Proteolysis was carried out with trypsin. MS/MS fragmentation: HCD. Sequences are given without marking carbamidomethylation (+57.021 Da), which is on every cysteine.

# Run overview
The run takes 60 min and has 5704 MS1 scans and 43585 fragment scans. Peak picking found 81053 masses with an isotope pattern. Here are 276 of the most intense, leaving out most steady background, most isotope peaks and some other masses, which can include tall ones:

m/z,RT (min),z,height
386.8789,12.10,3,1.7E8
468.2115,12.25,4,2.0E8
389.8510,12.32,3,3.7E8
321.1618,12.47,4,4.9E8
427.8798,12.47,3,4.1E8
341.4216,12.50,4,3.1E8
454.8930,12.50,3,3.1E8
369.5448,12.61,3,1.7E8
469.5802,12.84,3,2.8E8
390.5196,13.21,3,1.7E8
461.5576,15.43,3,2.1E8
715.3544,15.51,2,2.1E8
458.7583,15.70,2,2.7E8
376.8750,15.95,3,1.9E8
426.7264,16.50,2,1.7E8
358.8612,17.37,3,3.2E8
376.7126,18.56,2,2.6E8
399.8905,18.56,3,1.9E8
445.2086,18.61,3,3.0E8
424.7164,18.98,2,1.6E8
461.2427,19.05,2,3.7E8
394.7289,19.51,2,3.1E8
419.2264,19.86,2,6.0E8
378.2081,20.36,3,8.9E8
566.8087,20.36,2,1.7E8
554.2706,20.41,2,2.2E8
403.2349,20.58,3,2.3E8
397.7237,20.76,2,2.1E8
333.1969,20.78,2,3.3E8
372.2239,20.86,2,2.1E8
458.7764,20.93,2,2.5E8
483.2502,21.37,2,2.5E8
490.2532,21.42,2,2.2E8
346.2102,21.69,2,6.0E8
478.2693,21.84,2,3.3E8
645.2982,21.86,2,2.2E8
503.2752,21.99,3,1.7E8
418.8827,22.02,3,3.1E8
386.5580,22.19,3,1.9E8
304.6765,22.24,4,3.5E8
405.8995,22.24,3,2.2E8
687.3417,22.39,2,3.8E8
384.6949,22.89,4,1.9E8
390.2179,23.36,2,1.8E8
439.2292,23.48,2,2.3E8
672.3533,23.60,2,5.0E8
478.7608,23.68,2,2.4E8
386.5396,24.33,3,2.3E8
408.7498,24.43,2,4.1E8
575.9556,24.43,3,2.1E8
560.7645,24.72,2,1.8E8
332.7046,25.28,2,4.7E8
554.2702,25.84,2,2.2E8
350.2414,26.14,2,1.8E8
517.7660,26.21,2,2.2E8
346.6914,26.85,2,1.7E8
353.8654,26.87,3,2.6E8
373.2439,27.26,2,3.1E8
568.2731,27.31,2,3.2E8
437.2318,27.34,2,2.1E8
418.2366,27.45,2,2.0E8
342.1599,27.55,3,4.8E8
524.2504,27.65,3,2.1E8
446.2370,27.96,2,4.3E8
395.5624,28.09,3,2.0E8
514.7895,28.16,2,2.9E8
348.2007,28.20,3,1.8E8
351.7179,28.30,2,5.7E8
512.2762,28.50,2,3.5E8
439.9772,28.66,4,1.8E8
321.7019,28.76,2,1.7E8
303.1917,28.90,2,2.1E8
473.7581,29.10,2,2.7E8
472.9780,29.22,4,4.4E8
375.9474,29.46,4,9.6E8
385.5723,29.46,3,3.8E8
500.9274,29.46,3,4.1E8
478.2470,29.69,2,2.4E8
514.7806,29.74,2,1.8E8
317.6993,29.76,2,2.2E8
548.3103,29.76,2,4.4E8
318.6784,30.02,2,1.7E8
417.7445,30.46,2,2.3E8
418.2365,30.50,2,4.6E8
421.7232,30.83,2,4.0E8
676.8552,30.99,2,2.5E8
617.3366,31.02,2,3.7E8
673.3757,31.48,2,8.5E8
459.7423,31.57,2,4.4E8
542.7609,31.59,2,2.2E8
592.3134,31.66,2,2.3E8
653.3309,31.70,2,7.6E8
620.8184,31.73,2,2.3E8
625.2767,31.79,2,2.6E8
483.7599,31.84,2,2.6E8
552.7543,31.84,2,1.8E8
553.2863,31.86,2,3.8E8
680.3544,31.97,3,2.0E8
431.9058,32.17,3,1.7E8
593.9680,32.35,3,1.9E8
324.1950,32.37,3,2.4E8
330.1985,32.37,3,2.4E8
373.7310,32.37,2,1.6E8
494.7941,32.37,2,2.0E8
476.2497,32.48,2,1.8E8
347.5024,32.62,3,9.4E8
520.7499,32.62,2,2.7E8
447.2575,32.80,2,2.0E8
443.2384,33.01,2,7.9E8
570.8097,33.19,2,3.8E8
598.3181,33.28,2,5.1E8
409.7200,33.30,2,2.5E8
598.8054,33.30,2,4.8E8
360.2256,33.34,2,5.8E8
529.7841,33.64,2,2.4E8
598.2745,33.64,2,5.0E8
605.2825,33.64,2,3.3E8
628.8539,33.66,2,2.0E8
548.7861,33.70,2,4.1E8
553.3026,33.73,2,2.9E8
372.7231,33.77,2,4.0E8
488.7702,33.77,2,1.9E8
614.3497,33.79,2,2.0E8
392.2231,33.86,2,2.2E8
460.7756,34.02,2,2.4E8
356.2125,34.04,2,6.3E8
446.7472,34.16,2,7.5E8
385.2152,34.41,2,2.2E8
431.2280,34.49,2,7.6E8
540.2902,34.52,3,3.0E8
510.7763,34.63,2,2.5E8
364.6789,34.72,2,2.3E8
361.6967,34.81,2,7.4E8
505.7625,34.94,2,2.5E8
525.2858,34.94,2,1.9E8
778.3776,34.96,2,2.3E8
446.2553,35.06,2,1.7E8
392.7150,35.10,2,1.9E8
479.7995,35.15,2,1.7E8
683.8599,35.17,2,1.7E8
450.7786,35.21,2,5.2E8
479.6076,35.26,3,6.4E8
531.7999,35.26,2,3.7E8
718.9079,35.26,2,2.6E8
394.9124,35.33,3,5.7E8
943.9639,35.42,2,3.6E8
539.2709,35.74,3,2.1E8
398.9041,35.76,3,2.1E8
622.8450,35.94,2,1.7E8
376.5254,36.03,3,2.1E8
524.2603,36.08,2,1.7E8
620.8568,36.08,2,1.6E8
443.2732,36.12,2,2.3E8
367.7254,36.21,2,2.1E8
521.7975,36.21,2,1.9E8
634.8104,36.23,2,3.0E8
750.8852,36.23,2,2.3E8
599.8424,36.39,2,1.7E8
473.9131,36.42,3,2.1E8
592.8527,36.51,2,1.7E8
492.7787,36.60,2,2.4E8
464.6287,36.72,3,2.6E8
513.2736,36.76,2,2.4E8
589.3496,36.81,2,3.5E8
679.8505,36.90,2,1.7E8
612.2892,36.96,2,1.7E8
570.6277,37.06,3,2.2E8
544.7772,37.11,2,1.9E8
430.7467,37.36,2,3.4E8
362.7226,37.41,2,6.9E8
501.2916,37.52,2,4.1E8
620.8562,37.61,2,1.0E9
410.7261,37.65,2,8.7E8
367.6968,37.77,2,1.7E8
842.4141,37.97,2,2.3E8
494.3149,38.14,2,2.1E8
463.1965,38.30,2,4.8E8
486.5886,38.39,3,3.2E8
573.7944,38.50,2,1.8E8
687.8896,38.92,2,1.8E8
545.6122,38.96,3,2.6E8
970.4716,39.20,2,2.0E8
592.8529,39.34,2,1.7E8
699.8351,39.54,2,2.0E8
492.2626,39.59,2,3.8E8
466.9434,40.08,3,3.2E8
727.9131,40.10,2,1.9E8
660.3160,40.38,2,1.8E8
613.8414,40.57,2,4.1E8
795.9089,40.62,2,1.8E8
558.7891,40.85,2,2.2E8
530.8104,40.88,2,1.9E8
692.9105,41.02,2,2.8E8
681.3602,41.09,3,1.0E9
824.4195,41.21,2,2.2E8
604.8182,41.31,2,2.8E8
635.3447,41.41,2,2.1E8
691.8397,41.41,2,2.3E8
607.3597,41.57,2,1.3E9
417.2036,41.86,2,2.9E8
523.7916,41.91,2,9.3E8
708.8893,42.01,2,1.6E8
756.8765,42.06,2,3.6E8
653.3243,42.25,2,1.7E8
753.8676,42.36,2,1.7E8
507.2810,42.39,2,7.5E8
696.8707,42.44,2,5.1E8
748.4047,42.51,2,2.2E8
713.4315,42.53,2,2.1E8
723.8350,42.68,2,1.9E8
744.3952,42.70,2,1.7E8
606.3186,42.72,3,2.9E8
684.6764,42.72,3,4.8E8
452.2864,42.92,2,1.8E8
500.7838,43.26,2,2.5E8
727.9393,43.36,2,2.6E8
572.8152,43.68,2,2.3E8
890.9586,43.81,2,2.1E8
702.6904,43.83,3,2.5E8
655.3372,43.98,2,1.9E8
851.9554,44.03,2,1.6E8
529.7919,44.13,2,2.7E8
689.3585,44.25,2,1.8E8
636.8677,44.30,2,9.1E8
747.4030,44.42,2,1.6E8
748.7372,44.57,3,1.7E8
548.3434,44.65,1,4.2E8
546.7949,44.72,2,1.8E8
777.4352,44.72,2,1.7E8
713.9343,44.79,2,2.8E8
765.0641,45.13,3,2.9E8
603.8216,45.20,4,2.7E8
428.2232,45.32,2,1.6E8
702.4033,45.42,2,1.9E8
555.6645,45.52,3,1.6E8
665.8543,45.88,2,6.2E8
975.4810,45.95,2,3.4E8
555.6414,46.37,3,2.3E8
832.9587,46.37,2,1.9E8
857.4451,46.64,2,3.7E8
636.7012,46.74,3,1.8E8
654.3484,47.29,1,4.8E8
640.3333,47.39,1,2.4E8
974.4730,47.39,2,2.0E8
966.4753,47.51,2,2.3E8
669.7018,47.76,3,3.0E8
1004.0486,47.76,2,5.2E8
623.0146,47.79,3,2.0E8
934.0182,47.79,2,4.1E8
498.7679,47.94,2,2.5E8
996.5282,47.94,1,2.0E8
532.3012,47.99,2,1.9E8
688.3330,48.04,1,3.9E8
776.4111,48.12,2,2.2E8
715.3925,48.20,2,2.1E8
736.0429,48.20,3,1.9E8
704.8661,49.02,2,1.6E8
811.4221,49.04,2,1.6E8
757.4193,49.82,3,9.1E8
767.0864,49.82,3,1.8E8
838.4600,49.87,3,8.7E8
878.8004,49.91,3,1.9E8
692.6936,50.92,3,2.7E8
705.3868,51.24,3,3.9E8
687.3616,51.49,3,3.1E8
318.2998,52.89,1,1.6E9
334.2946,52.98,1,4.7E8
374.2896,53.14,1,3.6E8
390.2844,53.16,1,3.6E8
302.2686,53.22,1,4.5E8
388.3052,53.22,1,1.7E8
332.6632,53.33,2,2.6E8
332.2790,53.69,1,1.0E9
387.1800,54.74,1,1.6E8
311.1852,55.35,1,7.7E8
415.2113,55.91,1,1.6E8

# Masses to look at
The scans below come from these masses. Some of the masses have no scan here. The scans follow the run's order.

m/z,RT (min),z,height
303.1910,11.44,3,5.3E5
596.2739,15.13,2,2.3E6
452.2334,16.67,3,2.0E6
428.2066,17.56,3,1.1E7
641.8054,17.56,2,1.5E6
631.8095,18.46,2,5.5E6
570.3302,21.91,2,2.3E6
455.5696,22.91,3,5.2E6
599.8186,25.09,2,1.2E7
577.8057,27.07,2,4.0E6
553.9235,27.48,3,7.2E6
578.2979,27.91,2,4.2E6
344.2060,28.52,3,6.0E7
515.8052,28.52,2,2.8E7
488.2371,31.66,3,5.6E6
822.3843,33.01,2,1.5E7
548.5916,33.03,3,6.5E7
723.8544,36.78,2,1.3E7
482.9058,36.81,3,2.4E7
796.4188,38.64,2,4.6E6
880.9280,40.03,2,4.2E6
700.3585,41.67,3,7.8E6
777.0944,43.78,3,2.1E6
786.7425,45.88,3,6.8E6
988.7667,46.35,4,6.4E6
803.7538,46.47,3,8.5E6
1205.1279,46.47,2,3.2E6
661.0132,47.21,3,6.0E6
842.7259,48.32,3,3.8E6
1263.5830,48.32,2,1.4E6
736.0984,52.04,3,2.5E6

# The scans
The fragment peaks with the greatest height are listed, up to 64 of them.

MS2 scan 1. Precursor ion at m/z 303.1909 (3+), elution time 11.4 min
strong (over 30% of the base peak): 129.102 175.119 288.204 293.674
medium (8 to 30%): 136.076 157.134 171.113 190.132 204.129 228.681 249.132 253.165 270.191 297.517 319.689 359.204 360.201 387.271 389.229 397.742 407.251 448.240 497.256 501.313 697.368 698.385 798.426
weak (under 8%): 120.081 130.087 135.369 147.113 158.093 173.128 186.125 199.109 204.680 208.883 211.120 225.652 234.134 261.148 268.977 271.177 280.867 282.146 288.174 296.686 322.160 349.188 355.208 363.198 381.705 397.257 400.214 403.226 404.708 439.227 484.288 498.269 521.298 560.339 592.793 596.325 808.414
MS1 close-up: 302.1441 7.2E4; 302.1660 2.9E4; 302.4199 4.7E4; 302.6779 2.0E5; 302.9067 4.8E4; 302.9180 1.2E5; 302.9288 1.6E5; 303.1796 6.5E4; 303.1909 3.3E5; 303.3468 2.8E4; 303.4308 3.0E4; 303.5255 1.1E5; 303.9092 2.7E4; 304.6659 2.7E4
Proposed peptide: LRHNVIR [99%]
Marked peaks: 158.093: y1-NH3; 175.119: y1; 204.129: b3^2+; 253.165: b2-NH3; 261.148: b4^2+; 270.191: b2; 271.177: y2-NH3; 288.204: y2; 297.517: precursor-NH3^3+; 319.689: y5^2+; 387.271: y3; 389.229: y6-NH3^2+; 397.742: y6^2+; 407.251: b3; 484.288: y4-NH3; 501.313: y4; 521.298: b4

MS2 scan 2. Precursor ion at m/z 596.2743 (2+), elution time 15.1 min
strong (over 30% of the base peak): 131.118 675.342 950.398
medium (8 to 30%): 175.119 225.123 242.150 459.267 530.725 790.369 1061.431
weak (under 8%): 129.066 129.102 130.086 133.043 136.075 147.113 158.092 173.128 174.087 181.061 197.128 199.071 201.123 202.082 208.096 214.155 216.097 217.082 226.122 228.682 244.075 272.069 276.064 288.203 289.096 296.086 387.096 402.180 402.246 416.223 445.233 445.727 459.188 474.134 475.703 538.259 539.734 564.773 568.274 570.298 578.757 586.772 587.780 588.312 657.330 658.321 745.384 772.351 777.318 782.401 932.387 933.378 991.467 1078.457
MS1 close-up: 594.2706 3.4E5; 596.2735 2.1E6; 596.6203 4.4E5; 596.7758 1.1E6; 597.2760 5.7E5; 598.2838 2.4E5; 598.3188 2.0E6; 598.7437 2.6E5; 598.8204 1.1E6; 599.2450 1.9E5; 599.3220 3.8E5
Proposed peptide: LQCDSEGNLR [99%]
Marked peaks: 133.043: immonium C(cam); 158.092: y1-NH3; 175.119: y1; 199.071: internal-SE-H2O; 214.155: a2; 217.082: internal-SE; 225.123: b2-NH3; 242.150: b2; 276.064: internal-CD; 288.203: y2; 289.096: internal-QC; 402.180: b3; 402.246: y3; 459.267: y4; 475.703: y8^2+; 530.725: y9-H2O^2+; 539.734: y9^2+; 570.298: y5-H2O; 588.312: y5; 657.330: y6-H2O; 658.321: y6-NH3; 675.342: y6; 772.351: y7-H2O; 790.369: y7; 932.387: y8-H2O; 933.378: y8-NH3; 950.398: y8; 1061.431: y9-NH3; 1078.457: y9

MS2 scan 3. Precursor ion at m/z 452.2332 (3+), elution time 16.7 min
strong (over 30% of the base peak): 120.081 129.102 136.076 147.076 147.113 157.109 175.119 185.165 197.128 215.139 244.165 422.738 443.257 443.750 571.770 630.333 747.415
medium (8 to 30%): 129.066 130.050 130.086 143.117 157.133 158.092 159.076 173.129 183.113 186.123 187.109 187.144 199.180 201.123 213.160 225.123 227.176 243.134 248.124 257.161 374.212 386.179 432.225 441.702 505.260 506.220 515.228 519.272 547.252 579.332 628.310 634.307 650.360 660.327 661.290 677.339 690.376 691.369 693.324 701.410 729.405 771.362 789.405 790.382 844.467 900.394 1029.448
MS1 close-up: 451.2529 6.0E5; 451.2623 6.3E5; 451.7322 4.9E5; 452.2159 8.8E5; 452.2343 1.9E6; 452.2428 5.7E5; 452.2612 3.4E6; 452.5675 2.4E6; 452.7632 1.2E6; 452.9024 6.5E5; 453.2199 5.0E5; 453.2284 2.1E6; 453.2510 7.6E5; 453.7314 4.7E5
Proposed peptide: VLLEEHEKETQ [99%]
Marked peaks: 129.066: y1-H2O; 130.050: y1-NH3; 147.076: y1; 185.165: a2; 213.160: b2; 248.124: y2; 441.702: y7-H2O^2+; 505.260: y4; 506.220: y8-H2O^2+; 515.228: y8^2+; 571.770: y9^2+; 628.310: y10^2+; 634.307: y5; 771.362: y6; 1029.448: y8

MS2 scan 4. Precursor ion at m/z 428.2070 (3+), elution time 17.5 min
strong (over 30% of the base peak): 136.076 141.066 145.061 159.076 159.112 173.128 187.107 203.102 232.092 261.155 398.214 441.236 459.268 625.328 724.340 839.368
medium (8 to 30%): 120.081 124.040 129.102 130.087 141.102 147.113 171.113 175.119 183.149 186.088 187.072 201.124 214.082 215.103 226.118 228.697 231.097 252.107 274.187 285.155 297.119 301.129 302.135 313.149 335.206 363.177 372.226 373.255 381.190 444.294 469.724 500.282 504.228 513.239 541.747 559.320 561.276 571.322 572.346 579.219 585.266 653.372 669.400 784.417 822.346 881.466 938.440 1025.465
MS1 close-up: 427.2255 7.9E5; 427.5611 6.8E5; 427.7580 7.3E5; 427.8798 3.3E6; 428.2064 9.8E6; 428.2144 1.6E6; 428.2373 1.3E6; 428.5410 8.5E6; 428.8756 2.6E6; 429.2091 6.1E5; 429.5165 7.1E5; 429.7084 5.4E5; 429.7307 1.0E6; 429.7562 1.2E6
Proposed peptide: ISGSVDYYHNK [99%]
Marked peaks: 129.102: y1-H2O; 130.087: y1-NH3; 136.076: immonium Y; 147.113: y1; 173.128: a2; 201.124: b2; 214.082: internal-SGS-H2O; 232.092: internal-SGS; 261.155: y2; 302.135: internal-SVD; 381.190: y3-NH3; 398.214: y3; 469.724: y7^2+; 504.228: y8-H2O^2+; 513.239: y8^2+; 541.747: y9^2+; 561.276: y4; 579.219: internal-DYYH; 585.266: y10^2+; 724.340: y5; 822.346: y6-NH3; 839.368: y6; 938.440: y7; 1025.465: y8

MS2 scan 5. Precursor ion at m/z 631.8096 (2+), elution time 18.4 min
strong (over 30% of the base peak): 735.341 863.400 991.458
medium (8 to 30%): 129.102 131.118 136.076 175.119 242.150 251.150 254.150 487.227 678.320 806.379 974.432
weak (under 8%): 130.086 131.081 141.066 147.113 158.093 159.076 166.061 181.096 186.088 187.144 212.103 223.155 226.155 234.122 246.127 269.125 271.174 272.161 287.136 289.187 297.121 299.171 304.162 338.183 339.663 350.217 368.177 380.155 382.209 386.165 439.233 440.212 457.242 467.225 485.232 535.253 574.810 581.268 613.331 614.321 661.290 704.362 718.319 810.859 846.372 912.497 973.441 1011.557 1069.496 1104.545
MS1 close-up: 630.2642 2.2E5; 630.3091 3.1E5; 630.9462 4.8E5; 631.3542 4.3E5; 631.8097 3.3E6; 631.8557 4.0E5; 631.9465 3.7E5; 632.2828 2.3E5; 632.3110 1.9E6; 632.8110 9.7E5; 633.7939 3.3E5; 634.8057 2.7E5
Proposed peptide: GTLQGAGPNYER [99%]
Marked peaks: 131.081: a2; 136.076: immonium Y; 141.066: b2-H2O; 158.093: y1-NH3; 159.076: b2; 175.119: y1; 186.088: internal-QG; 212.103: internal-PN; 242.150: internal-LQ; 254.150: b3-H2O; 269.125: internal-GPN; 272.161: b3; 287.136: y2-NH3; 299.171: internal-LQG; 304.162: y2; 368.177: y6^2+; 382.209: b4-H2O; 439.233: b5-H2O; 440.212: b5-NH3; 457.242: b5; 467.225: y3; 487.227: y9-H2O^2+; 581.268: y4; 661.290: y5-NH3; 678.320: y5; 718.319: y6-NH3; 735.341: y6; 806.379: y7; 846.372: y8-NH3; 863.400: y8; 973.441: y9-H2O; 974.432: y9-NH3; 991.458: y9; 1104.545: y10

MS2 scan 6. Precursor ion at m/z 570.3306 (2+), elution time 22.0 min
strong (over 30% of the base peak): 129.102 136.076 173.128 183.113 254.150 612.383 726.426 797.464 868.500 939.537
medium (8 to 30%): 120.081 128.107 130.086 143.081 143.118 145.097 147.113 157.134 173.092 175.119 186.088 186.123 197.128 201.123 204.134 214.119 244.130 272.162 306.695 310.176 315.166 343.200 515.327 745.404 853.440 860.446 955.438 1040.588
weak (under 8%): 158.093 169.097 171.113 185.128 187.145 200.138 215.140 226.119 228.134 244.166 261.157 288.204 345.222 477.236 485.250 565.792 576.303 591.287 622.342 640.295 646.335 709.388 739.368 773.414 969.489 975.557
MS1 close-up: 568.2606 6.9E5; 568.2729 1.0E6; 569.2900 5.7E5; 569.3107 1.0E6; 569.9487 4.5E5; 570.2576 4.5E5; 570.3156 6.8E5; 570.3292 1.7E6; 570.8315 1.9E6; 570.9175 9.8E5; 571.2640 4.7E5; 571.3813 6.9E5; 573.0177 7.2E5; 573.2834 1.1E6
Proposed peptide: VTAAANPGIVAR [99%]
Marked peaks: 143.081: internal-AA; 143.118: internal-GI-CO; 145.097: internal-TA-CO; 158.093: y1-NH3; 171.113: internal-GI; 173.092: internal-TA; 173.128: a2; 175.119: y1; 183.113: b2-H2O; 186.088: internal-AN; 201.123: b2; 214.119: internal-AAA; 226.119: internal-TAA-H2O; 244.130: internal-TAA; 244.166: a3; 254.150: b3-H2O; 272.162: b3; 306.695: y6^2+; 315.166: internal-TAAA; 343.200: b4; 345.222: y3; 515.327: y5; 612.383: y6; 726.426: y7; 797.464: y8; 868.500: y9; 939.537: y10; 1040.588: y11

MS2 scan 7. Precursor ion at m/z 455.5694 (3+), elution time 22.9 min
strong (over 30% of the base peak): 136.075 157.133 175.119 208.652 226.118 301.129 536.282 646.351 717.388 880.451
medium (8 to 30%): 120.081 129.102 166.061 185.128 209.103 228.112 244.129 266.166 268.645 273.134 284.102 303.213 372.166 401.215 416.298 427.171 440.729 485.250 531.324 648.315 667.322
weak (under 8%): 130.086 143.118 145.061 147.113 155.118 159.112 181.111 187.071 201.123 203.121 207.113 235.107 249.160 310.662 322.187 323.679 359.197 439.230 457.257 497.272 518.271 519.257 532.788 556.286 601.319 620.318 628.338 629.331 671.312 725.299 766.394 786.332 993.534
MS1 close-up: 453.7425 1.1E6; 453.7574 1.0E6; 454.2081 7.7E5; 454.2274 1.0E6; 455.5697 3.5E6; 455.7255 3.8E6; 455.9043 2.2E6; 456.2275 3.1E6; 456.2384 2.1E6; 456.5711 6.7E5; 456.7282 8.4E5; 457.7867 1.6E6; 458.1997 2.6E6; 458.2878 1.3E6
Proposed peptide: YHAIYADDLKR [99%]
Marked peaks: 136.075: immonium Y; 157.133: internal-AI-CO; 175.119: y1; 185.128: internal-AI; 187.071: internal-AD; 207.113: internal-YA-CO; 208.652: y3^2+; 209.103: internal-HA; 235.107: internal-YA; 266.166: y4^2+; 273.134: a2; 301.129: b2; 303.213: y2; 322.187: internal-HAI; 323.679: y5^2+; 359.197: y6^2+; 372.166: b3; 401.215: y10^3+; 416.298: y3; 440.729: y7^2+; 457.257: a4; 485.250: b4; 497.272: y8^2+; 531.324: y4; 532.788: y9^2+; 601.319: y10^2+; 620.318: a5; 628.338: y5-H2O; 646.351: y5; 648.315: b5; 717.388: y6; 880.451: y7; 993.534: y8

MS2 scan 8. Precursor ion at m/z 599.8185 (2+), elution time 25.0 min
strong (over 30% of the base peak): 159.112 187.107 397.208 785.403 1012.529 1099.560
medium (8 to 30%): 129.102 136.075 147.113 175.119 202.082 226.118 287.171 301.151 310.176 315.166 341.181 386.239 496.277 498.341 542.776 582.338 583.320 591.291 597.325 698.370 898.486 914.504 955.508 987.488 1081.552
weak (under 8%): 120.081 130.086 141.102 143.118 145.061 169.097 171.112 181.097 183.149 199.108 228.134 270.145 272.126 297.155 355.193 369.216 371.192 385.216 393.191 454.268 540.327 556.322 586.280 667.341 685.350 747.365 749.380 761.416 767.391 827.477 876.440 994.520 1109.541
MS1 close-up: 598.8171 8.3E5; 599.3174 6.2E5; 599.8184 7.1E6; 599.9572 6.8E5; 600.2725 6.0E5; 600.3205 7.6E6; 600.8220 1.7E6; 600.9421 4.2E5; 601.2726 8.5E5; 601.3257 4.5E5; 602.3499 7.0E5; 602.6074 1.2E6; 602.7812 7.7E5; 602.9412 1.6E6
Proposed peptide: VSGGLSTTVSYK [99%]
Marked peaks: 129.102: y1-H2O; 130.086: y1-NH3; 136.075: immonium Y; 143.118: internal-GL-CO; 145.061: internal-SG; 147.113: y1; 159.112: a2; 169.097: b2-H2O; 171.112: internal-GL; 187.107: b2; 202.082: internal-SGG; 226.118: b3-H2O; 228.134: internal-GGL; 301.151: b4; 310.176: y2; 315.166: internal-SGGL; 397.208: y3; 496.277: y4; 597.325: y5; 685.350: b8-H2O; 698.370: y6; 767.391: y7-H2O; 785.403: y7; 898.486: y8; 955.508: y9; 994.520: y10-H2O; 1012.529: y10; 1081.552: y11-H2O; 1099.560: y11

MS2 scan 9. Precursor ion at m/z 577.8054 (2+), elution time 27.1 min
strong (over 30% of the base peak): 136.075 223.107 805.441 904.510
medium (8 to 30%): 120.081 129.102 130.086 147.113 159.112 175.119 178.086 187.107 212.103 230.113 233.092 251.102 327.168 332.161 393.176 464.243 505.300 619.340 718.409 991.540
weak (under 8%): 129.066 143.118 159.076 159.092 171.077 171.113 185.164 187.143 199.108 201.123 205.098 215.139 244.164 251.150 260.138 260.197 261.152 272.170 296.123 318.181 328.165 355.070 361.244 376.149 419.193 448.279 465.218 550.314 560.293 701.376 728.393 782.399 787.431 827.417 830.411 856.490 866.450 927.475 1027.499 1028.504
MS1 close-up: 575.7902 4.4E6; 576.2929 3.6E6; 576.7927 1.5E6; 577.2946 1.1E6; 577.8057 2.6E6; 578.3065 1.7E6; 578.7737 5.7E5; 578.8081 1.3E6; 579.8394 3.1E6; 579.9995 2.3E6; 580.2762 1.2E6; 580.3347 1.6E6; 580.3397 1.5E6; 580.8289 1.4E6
Proposed peptide: YSVSVNGSTLK [99%]
Marked peaks: 129.102: y1-H2O; 130.086: y1-NH3; 136.075: immonium Y; 147.113: y1; 159.112: internal-SV-CO; 187.107: internal-SV; 187.143: internal-TL-CO; 215.139: internal-TL; 223.107: a2; 233.092: b2-H2O; 251.102: b2; 260.197: y2; 332.161: b3-H2O; 361.244: y3; 419.193: b4-H2O; 448.279: y4; 505.300: y5; 619.340: y6; 701.376: y7-NH3; 718.409: y7; 787.431: y8-H2O; 805.441: y8; 904.510: y9; 991.540: y10

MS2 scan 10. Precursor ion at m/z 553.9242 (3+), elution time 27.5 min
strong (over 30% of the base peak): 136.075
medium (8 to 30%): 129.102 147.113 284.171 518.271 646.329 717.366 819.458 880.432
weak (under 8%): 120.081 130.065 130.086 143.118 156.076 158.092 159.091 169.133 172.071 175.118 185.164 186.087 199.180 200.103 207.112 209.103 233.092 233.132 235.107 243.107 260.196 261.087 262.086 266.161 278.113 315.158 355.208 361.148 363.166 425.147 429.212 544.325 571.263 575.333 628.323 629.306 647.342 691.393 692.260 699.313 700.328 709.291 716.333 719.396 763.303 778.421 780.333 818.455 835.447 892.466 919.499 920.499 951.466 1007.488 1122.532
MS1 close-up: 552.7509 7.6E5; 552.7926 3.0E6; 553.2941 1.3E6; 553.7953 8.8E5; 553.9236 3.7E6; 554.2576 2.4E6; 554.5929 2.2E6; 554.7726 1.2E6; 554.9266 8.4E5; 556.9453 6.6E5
Proposed peptide: YNM(+15.99)IGNAYAQYAHK [99%]
Marked peaks: 129.102: y1-H2O; 130.086: y1-NH3; 136.075: immonium Y; 147.113: y1; 158.092: internal-NA-CO; 172.071: internal-GN; 186.087: internal-NA; 200.103: internal-AQ; 207.112: internal-AY-CO; 209.103: internal-AH; 235.107: internal-AY; 243.107: internal-GNA; 261.087: b2-NH3; 262.086: internal-NM(+15.99); 266.161: y2-H2O; 278.113: b2; 284.171: y2; 315.158: y5-NH3^2+; 355.208: y3; 361.148: b3-CH4SO; 363.166: internal-YAQ; 425.147: b3; 518.271: y4; 629.306: y5-NH3; 646.329: y5; 709.291: b6; 716.333: b7-CH4SO; 717.366: y6; 763.303: b7-NH3; 780.333: b7; 880.432: y7; 951.466: y8; 1122.532: y10

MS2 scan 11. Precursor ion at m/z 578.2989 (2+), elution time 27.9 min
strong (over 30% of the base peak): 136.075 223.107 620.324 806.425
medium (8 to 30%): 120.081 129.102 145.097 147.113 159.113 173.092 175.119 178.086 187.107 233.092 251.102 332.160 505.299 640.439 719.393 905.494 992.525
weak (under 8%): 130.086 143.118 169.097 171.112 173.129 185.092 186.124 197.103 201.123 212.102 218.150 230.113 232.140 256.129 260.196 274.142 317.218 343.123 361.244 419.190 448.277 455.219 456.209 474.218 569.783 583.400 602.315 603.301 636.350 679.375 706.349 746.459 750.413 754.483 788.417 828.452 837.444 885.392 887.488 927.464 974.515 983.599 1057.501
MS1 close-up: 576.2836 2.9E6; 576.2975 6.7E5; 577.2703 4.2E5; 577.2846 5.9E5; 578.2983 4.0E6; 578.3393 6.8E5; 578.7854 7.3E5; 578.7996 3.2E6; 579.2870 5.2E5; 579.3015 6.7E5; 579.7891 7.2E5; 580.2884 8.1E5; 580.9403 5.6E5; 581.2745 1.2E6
Against scan 9, this peptide measures about 0.99 Da heavier. Shared peaks include that scan's b2, y1, y2, y3, y4 and y5. Shifted by that mass: scan 9's y6 to 620.324, y7 to 719.393, y8 to 806.425, y9 to 905.494, y10 to 992.525.
Proposed peptide: YSVSVN(+0.98)GSTLK [99%]
Marked peaks: 129.102: y1-H2O; 130.086: y1-NH3; 136.075: immonium Y; 147.113: y1; 159.113: internal-SV-CO; 169.097: internal-SV-H2O; 187.107: internal-SV; 223.107: a2; 233.092: b2-H2O; 251.102: b2; 260.196: y2; 332.160: b3-H2O; 361.244: y3; 419.190: b4-H2O; 448.277: y4; 505.299: y5; 569.783: precursor-NH3^2+; 602.315: y6-H2O; 603.301: y6-NH3; 620.324: y6; 719.393: y7; 788.417: y8-H2O; 806.425: y8; 887.488: y9-H2O; 905.494: y9; 974.515: y10-H2O; 992.525: y10

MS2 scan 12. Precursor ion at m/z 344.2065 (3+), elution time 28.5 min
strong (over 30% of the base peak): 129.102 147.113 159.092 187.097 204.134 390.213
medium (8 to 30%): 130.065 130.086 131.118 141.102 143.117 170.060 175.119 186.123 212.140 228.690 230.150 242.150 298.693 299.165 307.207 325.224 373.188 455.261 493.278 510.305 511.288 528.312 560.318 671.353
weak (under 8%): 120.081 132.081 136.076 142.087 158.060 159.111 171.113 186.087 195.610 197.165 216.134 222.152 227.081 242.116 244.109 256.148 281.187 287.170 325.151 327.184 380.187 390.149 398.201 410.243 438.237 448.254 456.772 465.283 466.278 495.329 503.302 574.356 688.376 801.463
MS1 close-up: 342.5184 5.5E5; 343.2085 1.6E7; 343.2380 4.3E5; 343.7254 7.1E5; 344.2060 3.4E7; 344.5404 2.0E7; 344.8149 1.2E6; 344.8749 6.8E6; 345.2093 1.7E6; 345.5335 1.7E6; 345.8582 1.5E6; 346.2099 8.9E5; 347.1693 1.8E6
Proposed peptide: TKIQGIWGK [99%]
Marked peaks: 129.102: y1-H2O; 130.086: y1-NH3; 143.117: internal-GI-CO; 147.113: y1; 159.092: immonium W; 171.113: internal-GI; 186.087: internal-QG; 186.123: y2-H2O; 187.097: y3-NH3^2+; 195.610: y3^2+; 204.134: y2; 212.140: b2-H2O; 230.150: b2; 242.150: internal-IQ; 244.109: internal-WG; 256.148: b5-NH3^2+; 325.224: b3-H2O; 373.188: y3-NH3; 390.213: y3; 456.772: y8-NH3^2+; 465.283: y8^2+; 503.302: y4; 510.305: b5-H2O; 511.288: b5-NH3; 528.312: b5; 560.318: y5; 671.353: y6-NH3; 688.376: y6; 801.463: y7

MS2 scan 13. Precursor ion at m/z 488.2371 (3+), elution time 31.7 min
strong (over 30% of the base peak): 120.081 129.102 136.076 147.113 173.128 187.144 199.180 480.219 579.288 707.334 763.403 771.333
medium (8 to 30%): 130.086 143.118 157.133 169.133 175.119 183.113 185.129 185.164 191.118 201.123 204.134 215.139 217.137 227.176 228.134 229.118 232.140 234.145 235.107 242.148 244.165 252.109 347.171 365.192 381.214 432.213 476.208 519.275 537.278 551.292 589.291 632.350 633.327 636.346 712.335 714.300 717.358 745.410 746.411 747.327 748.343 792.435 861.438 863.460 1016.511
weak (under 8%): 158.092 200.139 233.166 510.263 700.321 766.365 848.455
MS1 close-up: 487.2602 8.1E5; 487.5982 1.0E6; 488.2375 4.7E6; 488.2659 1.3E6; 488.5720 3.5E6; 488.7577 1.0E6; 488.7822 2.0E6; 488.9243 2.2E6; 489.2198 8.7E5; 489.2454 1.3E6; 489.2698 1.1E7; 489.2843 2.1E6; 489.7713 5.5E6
Proposed peptide: HNIDVLGGM(+15.99)EFSK [99%]
Marked peaks: 120.081: immonium F; 129.102: y1-H2O; 130.086: y1-NH3; 147.113: y1; 228.134: internal-LGG; 234.145: y2; 252.109: b2; 365.192: b3; 381.214: y3; 480.219: b4; 510.263: y4; 551.292: a5; 579.288: b5; 707.334: y7-CH4SO; 714.300: y6; 771.333: y7

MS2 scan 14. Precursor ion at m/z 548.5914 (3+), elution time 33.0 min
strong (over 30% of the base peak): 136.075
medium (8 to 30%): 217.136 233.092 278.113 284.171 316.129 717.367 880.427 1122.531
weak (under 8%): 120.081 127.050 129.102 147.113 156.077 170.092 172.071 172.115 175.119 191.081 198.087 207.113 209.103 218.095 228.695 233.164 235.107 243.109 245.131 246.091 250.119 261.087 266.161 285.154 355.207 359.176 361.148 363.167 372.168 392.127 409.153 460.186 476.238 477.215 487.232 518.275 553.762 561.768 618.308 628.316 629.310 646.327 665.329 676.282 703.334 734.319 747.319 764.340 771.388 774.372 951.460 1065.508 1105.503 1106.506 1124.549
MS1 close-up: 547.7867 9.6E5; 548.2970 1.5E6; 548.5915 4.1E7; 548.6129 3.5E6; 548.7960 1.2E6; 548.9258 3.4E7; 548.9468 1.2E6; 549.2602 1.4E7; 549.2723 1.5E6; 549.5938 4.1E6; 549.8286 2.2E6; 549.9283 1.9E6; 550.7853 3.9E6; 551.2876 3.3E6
Compared with scan 10, the neutral mass is about 16.00 Da lighter. The peaks in common include scan 10's y2, y3, y4, y5, y6, y7, y8 and y10. Shifted by that mass: scan 10's b3 to 409.153, b7 to 764.340.
Proposed peptide: YNMIGNAYAQYAHK [99%]
Marked peaks: 129.102: y1-H2O; 136.075: immonium Y; 147.113: y1; 172.071: internal-GN; 207.113: internal-AY-CO; 209.103: internal-AH; 217.136: internal-MI-CO; 218.095: internal-NM-CO; 235.107: internal-AY; 243.109: internal-GNA; 245.131: internal-MI; 246.091: internal-NM; 250.119: a2; 261.087: b2-NH3; 266.161: y2-H2O; 278.113: b2; 284.171: y2; 285.154: internal-IGN; 355.207: y3; 359.176: internal-NMI; 363.167: internal-YAQ; 372.168: internal-YAH; 392.127: b3-NH3; 409.153: b3; 476.238: y8^2+; 518.275: y4; 561.768: y10^2+; 618.308: y11^2+; 629.310: y5-NH3; 646.327: y5; 676.282: b6-NH3; 717.367: y6; 747.319: b7-NH3; 764.340: b7; 880.427: y7; 951.460: y8; 1065.508: y9; 1105.503: y10-NH3; 1106.506: y10-NH3 isotope; 1122.531: y10

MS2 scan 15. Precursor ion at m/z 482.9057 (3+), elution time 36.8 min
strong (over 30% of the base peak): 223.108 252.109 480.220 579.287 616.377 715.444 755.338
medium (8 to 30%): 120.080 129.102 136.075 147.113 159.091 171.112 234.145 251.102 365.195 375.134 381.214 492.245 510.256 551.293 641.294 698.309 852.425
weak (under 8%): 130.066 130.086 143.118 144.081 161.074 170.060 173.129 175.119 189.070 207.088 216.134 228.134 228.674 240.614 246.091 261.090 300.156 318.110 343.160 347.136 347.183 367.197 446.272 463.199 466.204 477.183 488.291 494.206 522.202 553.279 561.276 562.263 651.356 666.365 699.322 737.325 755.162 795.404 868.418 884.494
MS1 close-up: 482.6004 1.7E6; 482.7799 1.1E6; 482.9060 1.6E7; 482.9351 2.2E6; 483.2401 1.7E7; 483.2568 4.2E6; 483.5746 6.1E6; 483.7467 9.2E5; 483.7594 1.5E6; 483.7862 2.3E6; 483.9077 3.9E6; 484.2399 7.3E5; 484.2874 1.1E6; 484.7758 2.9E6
Against scan 13, this peptide measures about 15.99 Da lighter. Recurring here: that scan's b2, b3, b4, b5, y1, y2, y3 and y4. Moved by the same mass: scan 13's y7 to 755.338.
Proposed peptide: HNIDVLGGMEFSK [99%]
Marked peaks: 120.080: immonium F; 129.102: y1-H2O; 130.086: y1-NH3; 143.118: internal-LG-CO; 147.113: y1; 161.074: internal-GM-CO; 171.112: internal-LG; 189.070: internal-GM; 216.134: y2-H2O; 228.134: internal-NI; 234.145: y2; 240.614: b4^2+; 246.091: internal-GGM; 252.109: b2; 261.090: internal-ME; 318.110: internal-GME; 343.160: internal-NID; 347.183: b3-H2O; 365.195: b3; 375.134: internal-GGME; 381.214: y3; 480.220: b4; 492.245: y4-H2O; 510.256: y4; 551.293: a5; 561.276: b5-H2O; 562.263: b5-NH3; 579.287: b5; 641.294: y5; 737.325: y7-H2O; 755.338: y7; 868.418: y8

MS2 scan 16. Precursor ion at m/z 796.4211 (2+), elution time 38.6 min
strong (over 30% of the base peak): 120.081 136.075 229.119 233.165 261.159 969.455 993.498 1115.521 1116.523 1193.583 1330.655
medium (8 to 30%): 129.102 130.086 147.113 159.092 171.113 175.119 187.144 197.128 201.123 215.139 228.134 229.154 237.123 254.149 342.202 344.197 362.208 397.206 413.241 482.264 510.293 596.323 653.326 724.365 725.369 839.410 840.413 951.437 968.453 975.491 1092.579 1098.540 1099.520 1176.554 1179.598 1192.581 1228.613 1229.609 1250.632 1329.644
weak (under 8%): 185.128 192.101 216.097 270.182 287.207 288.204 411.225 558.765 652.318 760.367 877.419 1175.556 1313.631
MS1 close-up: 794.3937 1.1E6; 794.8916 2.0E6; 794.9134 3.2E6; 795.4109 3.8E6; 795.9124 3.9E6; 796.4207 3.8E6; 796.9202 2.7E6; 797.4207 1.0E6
Proposed peptide: DLLASVPTAAGTNFSK [99%]
Marked peaks: 120.081: immonium F; 129.102: y1-H2O; 130.086: y1-NH3; 147.113: y1; 201.123: a2; 229.119: b2; 342.202: b3; 413.241: b4; 482.264: b5-H2O; 653.326: y6; 724.365: y7; 975.491: y10-H2O; 993.498: y10; 1092.579: y11; 1179.598: y12; 1250.632: y13

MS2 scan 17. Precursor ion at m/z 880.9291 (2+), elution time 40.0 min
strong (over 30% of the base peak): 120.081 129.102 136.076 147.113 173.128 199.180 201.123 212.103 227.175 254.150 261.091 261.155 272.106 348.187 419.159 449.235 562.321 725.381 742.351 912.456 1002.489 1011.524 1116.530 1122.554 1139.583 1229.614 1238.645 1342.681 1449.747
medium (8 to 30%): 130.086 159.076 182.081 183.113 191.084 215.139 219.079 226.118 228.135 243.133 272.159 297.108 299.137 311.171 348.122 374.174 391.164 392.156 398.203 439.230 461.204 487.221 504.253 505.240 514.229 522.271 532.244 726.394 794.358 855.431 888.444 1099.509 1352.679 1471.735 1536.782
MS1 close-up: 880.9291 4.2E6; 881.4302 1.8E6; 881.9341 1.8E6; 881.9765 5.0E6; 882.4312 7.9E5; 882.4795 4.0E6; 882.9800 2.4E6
Proposed peptide: ASMELLNNYYLTSNK [99%]
Marked peaks: 129.102: y1-H2O; 130.086: y1-NH3; 136.076: immonium Y; 147.113: y1; 159.076: b2; 191.084: internal-SM-CO; 199.180: internal-LL-CO; 215.139: internal-LT; 219.079: internal-SM; 227.175: internal-LL; 228.135: internal-LN; 243.133: internal-EL; 261.091: internal-ME; 261.155: y2; 272.106: b3-H2O; 348.122: internal-SME; 348.187: y3; 374.174: internal-MEL; 391.164: a4; 392.156: internal-NNY; 419.159: b4; 449.235: y4; 461.204: internal-SMEL; 505.240: internal-LNNY; 514.229: b5-H2O; 532.244: b5; 562.321: y5; 725.381: y6; 742.351: b7-NH3; 888.444: y7; 1002.489: y8; 1099.509: y9-NH3; 1116.530: y9; 1229.614: y10; 1471.735: y12

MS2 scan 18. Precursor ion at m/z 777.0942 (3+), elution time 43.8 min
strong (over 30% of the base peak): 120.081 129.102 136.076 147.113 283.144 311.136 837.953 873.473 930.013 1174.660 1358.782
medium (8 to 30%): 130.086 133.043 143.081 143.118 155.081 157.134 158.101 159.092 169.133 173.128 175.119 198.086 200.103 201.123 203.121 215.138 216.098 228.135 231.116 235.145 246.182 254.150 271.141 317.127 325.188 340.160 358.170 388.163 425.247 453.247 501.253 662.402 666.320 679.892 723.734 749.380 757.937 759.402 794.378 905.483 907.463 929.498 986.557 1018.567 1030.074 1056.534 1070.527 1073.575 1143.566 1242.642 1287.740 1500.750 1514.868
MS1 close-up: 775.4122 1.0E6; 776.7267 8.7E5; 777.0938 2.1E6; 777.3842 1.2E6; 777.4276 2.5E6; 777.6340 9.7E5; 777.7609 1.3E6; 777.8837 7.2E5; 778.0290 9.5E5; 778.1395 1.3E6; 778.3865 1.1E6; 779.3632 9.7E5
Proposed peptide: AAQSLLACGVALGVLRPNYEVK [99%]
Marked peaks: 129.102: y1-H2O; 130.086: y1-NH3; 133.043: immonium C(cam); 136.076: immonium Y; 143.081: b2; 147.113: y1; 173.128: internal-SL-CO; 198.086: internal-QS-H2O; 200.103: internal-AQ; 201.123: internal-SL; 216.098: internal-QS; 228.135: internal-GVA; 246.182: y2; 271.141: b3; 317.127: internal-CGV; 340.160: b4-H2O; 358.170: b4; 388.163: internal-ACGV; 453.247: y7^2+; 679.892: y12^2+; 749.380: y6; 757.937: y14^2+; 837.953: y15^2+; 873.473: y16^2+; 905.483: y7; 930.013: y17^2+; 986.557: y18^2+; 1018.567: y8; 1030.074: y19^2+; 1174.660: y10; 1287.740: y11; 1358.782: y12; 1514.868: y14

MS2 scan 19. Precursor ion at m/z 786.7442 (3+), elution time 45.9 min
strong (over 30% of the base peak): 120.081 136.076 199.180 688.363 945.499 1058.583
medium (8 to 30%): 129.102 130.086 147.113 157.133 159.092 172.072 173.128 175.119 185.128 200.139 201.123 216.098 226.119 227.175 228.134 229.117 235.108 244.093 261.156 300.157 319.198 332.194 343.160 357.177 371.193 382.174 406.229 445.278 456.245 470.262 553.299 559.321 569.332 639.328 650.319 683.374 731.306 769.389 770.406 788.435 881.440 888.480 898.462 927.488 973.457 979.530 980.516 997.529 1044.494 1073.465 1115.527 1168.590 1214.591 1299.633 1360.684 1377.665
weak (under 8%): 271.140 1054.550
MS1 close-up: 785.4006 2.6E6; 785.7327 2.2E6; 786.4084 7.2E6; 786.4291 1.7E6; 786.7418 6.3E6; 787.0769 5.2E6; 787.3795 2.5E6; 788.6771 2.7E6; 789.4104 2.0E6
Proposed peptide: IIDQVNSQVGNMLGTVENLANK picked at isotope +1 [99%]
Marked peaks: 129.102: y1-H2O; 130.086: y1-NH3; 147.113: y1; 157.133: internal-LA-CO; 172.072: internal-GN; 173.128: internal-TV-CO; 185.128: internal-LA; 199.180: a2; 200.139: internal-QV-CO; 201.123: internal-TV; 216.098: internal-SQ; 227.175: b2; 228.134: internal-QV; 229.117: internal-ID; 244.093: internal-DQ; 261.156: y2; 271.140: internal-VGN; 332.194: y3; 343.160: internal-DQV; 357.177: internal-IDQ; 445.278: y4; 456.245: internal-IDQV; 470.262: b4; 559.321: y5; 569.332: b5; 683.374: b6; 688.363: y6; 770.406: b7; 881.440: b8-NH3; 888.480: y8; 898.462: b8; 927.488: y9-H2O; 945.499: y9; 979.530: b9-H2O; 980.516: b9-NH3; 997.529: b9; 1054.550: b10; 1058.583: y10; 1168.590: b11; 1299.633: b12; 1360.684: y13

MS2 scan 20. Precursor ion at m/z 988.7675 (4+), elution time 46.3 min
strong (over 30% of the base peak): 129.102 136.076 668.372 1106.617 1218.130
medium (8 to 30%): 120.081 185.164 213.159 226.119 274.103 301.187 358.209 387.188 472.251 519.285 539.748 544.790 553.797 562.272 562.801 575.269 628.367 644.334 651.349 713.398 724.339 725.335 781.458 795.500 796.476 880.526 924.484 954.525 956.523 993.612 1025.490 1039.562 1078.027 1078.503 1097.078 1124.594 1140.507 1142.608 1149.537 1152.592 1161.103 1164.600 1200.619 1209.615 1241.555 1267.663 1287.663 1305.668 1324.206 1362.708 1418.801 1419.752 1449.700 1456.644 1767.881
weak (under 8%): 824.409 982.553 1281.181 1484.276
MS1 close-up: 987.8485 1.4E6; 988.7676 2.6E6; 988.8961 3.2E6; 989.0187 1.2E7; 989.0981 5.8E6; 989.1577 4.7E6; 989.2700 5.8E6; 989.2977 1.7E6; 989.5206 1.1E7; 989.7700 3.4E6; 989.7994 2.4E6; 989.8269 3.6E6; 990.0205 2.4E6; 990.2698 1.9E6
Proposed peptide: GDTIKLPAGTTSYLVNQDDEEDLRLVDLVIPVNGPGK [99%]
Marked peaks: 129.102: y1-H2O; 136.076: immonium Y; 185.164: internal-LV-CO; 213.159: internal-LV; 226.119: internal-PAG; 274.103: b3; 301.187: y3; 358.209: y4; 387.188: b4; 472.251: y5; 519.285: b11-H2O^2+; 562.801: b12-H2O^2+; 628.367: b6; 644.334: b13-H2O^2+; 651.349: y7-NH3; 668.372: y7; 781.458: y8; 880.526: y9; 954.525: b10; 993.612: y10; 1039.562: y19^2+; 1097.078: y20^2+; 1124.594: b12-H2O; 1142.608: b12; 1152.592: y21-NH3^2+; 1161.103: y21^2+; 1209.615: y22-NH3^2+; 1218.130: y22^2+; 1267.663: y23^2+; 1287.663: b13-H2O; 1305.668: b13; 1324.206: y24^2+

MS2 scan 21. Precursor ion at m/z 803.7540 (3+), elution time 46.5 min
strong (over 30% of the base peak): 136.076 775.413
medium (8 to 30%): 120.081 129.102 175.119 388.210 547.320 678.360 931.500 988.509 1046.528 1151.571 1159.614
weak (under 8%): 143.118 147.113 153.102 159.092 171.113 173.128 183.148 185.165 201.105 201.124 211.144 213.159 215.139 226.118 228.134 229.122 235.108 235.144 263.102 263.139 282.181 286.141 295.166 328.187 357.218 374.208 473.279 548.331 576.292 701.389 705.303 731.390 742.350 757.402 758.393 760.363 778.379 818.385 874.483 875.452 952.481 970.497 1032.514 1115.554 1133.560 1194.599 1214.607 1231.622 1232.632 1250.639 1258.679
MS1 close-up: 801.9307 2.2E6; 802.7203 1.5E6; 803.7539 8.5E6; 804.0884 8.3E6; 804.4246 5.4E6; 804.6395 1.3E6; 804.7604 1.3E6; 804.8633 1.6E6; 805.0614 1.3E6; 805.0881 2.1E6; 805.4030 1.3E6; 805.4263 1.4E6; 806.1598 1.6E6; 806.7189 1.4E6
Proposed peptide: GIGSFGSTAPLYVIDGVPMGTTIR [99%]
Marked peaks: 120.081: immonium F; 136.076: immonium Y; 143.118: a2; 153.102: b2-H2O; 171.113: b2; 175.119: y1; 183.148: internal-PL-CO; 185.165: internal-VI-CO; 211.144: internal-PL; 213.159: internal-VI; 215.139: internal-TI; 228.134: b3; 235.108: internal-SF; 235.144: internal-YV-CO; 263.139: internal-YV; 282.181: internal-APL; 286.141: internal-IDG; 328.187: internal-VID; 374.208: internal-PLY; 388.210: y7^2+; 547.320: y5; 678.360: y6; 701.389: internal-PLYVID; 757.402: y7-H2O; 758.393: y7-NH3; 760.363: b9-H2O; 775.413: y7; 778.379: b9; 874.483: y8; 931.500: y9; 970.497: b11-H2O; 988.509: b11; 1046.528: y10; 1133.560: b12-H2O; 1151.571: b12; 1159.614: y11; 1232.632: b13-H2O; 1250.639: b13; 1258.679: y12

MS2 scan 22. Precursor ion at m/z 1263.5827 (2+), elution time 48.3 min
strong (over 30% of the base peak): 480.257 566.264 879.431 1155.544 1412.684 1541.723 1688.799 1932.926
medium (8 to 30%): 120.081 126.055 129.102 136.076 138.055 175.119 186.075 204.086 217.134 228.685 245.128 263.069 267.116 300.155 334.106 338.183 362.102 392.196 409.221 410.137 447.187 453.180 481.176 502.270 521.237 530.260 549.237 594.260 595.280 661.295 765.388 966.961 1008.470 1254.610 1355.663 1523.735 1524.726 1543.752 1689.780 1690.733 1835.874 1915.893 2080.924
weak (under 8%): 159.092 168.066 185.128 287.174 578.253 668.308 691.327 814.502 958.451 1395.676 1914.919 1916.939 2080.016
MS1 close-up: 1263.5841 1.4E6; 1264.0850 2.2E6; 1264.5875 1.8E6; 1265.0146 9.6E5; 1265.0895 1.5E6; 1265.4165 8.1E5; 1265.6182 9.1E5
Proposed peptide: IADM(+15.99)FPFFEGTVFENGIDAAYR [99%]
Marked peaks: 120.081: immonium F; 136.076: immonium Y; 175.119: y1; 185.128: b2; 217.134: internal-FP-CO; 245.128: internal-FP; 263.069: internal-DM(+15.99); 300.155: b3; 334.106: internal-ADM(+15.99); 338.183: y2; 392.196: y3-NH3; 409.221: y3; 410.137: internal-DM(+15.99)F; 447.187: b4; 480.257: y4; 481.176: internal-ADM(+15.99)F; 521.237: internal-PFFE; 530.260: b5-CH4SO; 566.264: a5; 578.253: y5-NH3; 594.260: b5; 595.280: y5; 765.388: y7; 879.431: y8; 958.451: y17-NH3^2+; 966.961: y17^2+; 1008.470: y9; 1155.544: y10; 1254.610: y11; 1355.663: y12; 1412.684: y13; 1541.723: y14; 1688.799: y15; 1835.874: y16; 1914.919: y17-H2O; 1915.893: y17-NH3; 1932.926: y17

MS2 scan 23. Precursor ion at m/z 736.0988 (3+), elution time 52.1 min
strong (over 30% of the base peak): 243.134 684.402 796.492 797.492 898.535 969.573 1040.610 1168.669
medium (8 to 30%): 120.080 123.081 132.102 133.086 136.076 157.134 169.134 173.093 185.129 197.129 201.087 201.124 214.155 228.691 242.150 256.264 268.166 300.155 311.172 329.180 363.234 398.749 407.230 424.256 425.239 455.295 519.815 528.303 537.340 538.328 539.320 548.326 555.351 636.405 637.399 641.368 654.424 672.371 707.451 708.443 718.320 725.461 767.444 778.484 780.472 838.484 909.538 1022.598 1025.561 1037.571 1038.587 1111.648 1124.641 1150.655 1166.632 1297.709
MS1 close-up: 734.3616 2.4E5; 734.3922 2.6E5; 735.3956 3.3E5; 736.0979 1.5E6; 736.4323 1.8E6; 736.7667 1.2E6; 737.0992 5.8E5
Proposed peptide: QLSILVAALEGAAATLRPVAEL [99%]
Marked peaks: 132.102: y1; 157.134: internal-AL-CO; 169.134: internal-PV-CO; 173.093: internal-AT; 185.129: internal-AL; 197.129: internal-PV; 201.087: internal-AE; 201.124: internal-LS; 214.155: a2; 242.150: b2; 243.134: y2-H2O; 268.166: internal-PVA; 300.155: internal-LEG; 311.172: b3-H2O; 329.180: b3; 424.256: b4-H2O; 425.239: b4-NH3; 528.303: y5; 537.340: b5-H2O; 538.328: b5-NH3; 555.351: b5; 636.405: b6-H2O; 654.424: b6; 684.402: y6; 707.451: b7-H2O; 725.461: b7; 778.484: b8-H2O; 796.492: b8; 797.492: y7; 898.535: y8; 969.573: y9; 1022.598: y10-H2O; 1040.610: y10; 1111.648: y11; 1150.655: y12-H2O; 1168.669: y12; 1297.709: y13

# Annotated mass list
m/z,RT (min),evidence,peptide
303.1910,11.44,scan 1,LRHNVIR
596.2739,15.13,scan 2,LQCDSEGNLR
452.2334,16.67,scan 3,VLLEEHEKETQ
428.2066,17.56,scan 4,ISGSVDYYHNK
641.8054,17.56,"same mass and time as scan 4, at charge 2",ISGSVDYYHNK
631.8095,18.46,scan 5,GTLQGAGPNYER
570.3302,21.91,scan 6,VTAAANPGIVAR
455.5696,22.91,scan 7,YHAIYADDLKR
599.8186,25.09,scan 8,VSGGLSTTVSYK
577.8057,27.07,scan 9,YSVSVNGSTLK
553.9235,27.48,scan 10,YNM(+15.99)IGNAYAQYAHK
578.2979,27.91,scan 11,YSVSVN(+0.98)GSTLK
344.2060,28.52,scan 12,TKIQGIWGK
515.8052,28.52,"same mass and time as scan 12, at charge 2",TKIQGIWGK
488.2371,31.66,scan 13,HNIDVLGGM(+15.99)EFSK
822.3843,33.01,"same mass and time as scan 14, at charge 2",YNMIGNAYAQYAHK
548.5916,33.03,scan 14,YNMIGNAYAQYAHK
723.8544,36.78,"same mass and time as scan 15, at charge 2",HNIDVLGGMEFSK
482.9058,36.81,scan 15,HNIDVLGGMEFSK
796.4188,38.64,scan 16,DLLASVPTAAGTNFSK
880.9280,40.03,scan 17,ASMELLNNYYLTSNK
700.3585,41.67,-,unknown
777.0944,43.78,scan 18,AAQSLLACGVALGVLRPNYEVK
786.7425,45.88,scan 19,IIDQVNSQVGNMLGTVENLANK picked at isotope +1
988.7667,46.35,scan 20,GDTIKLPAGTTSYLVNQDDEEDLRLVDLVIPVNGPGK
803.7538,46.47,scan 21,GIGSFGSTAPLYVIDGVPMGTTIR
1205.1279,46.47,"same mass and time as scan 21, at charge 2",GIGSFGSTAPLYVIDGVPMGTTIR
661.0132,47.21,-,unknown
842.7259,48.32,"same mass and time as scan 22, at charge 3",IADM(+15.99)FPFFEGTVFENGIDAAYR
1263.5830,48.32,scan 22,IADM(+15.99)FPFFEGTVFENGIDAAYR
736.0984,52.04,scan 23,QLSILVAALEGAAATLRPVAEL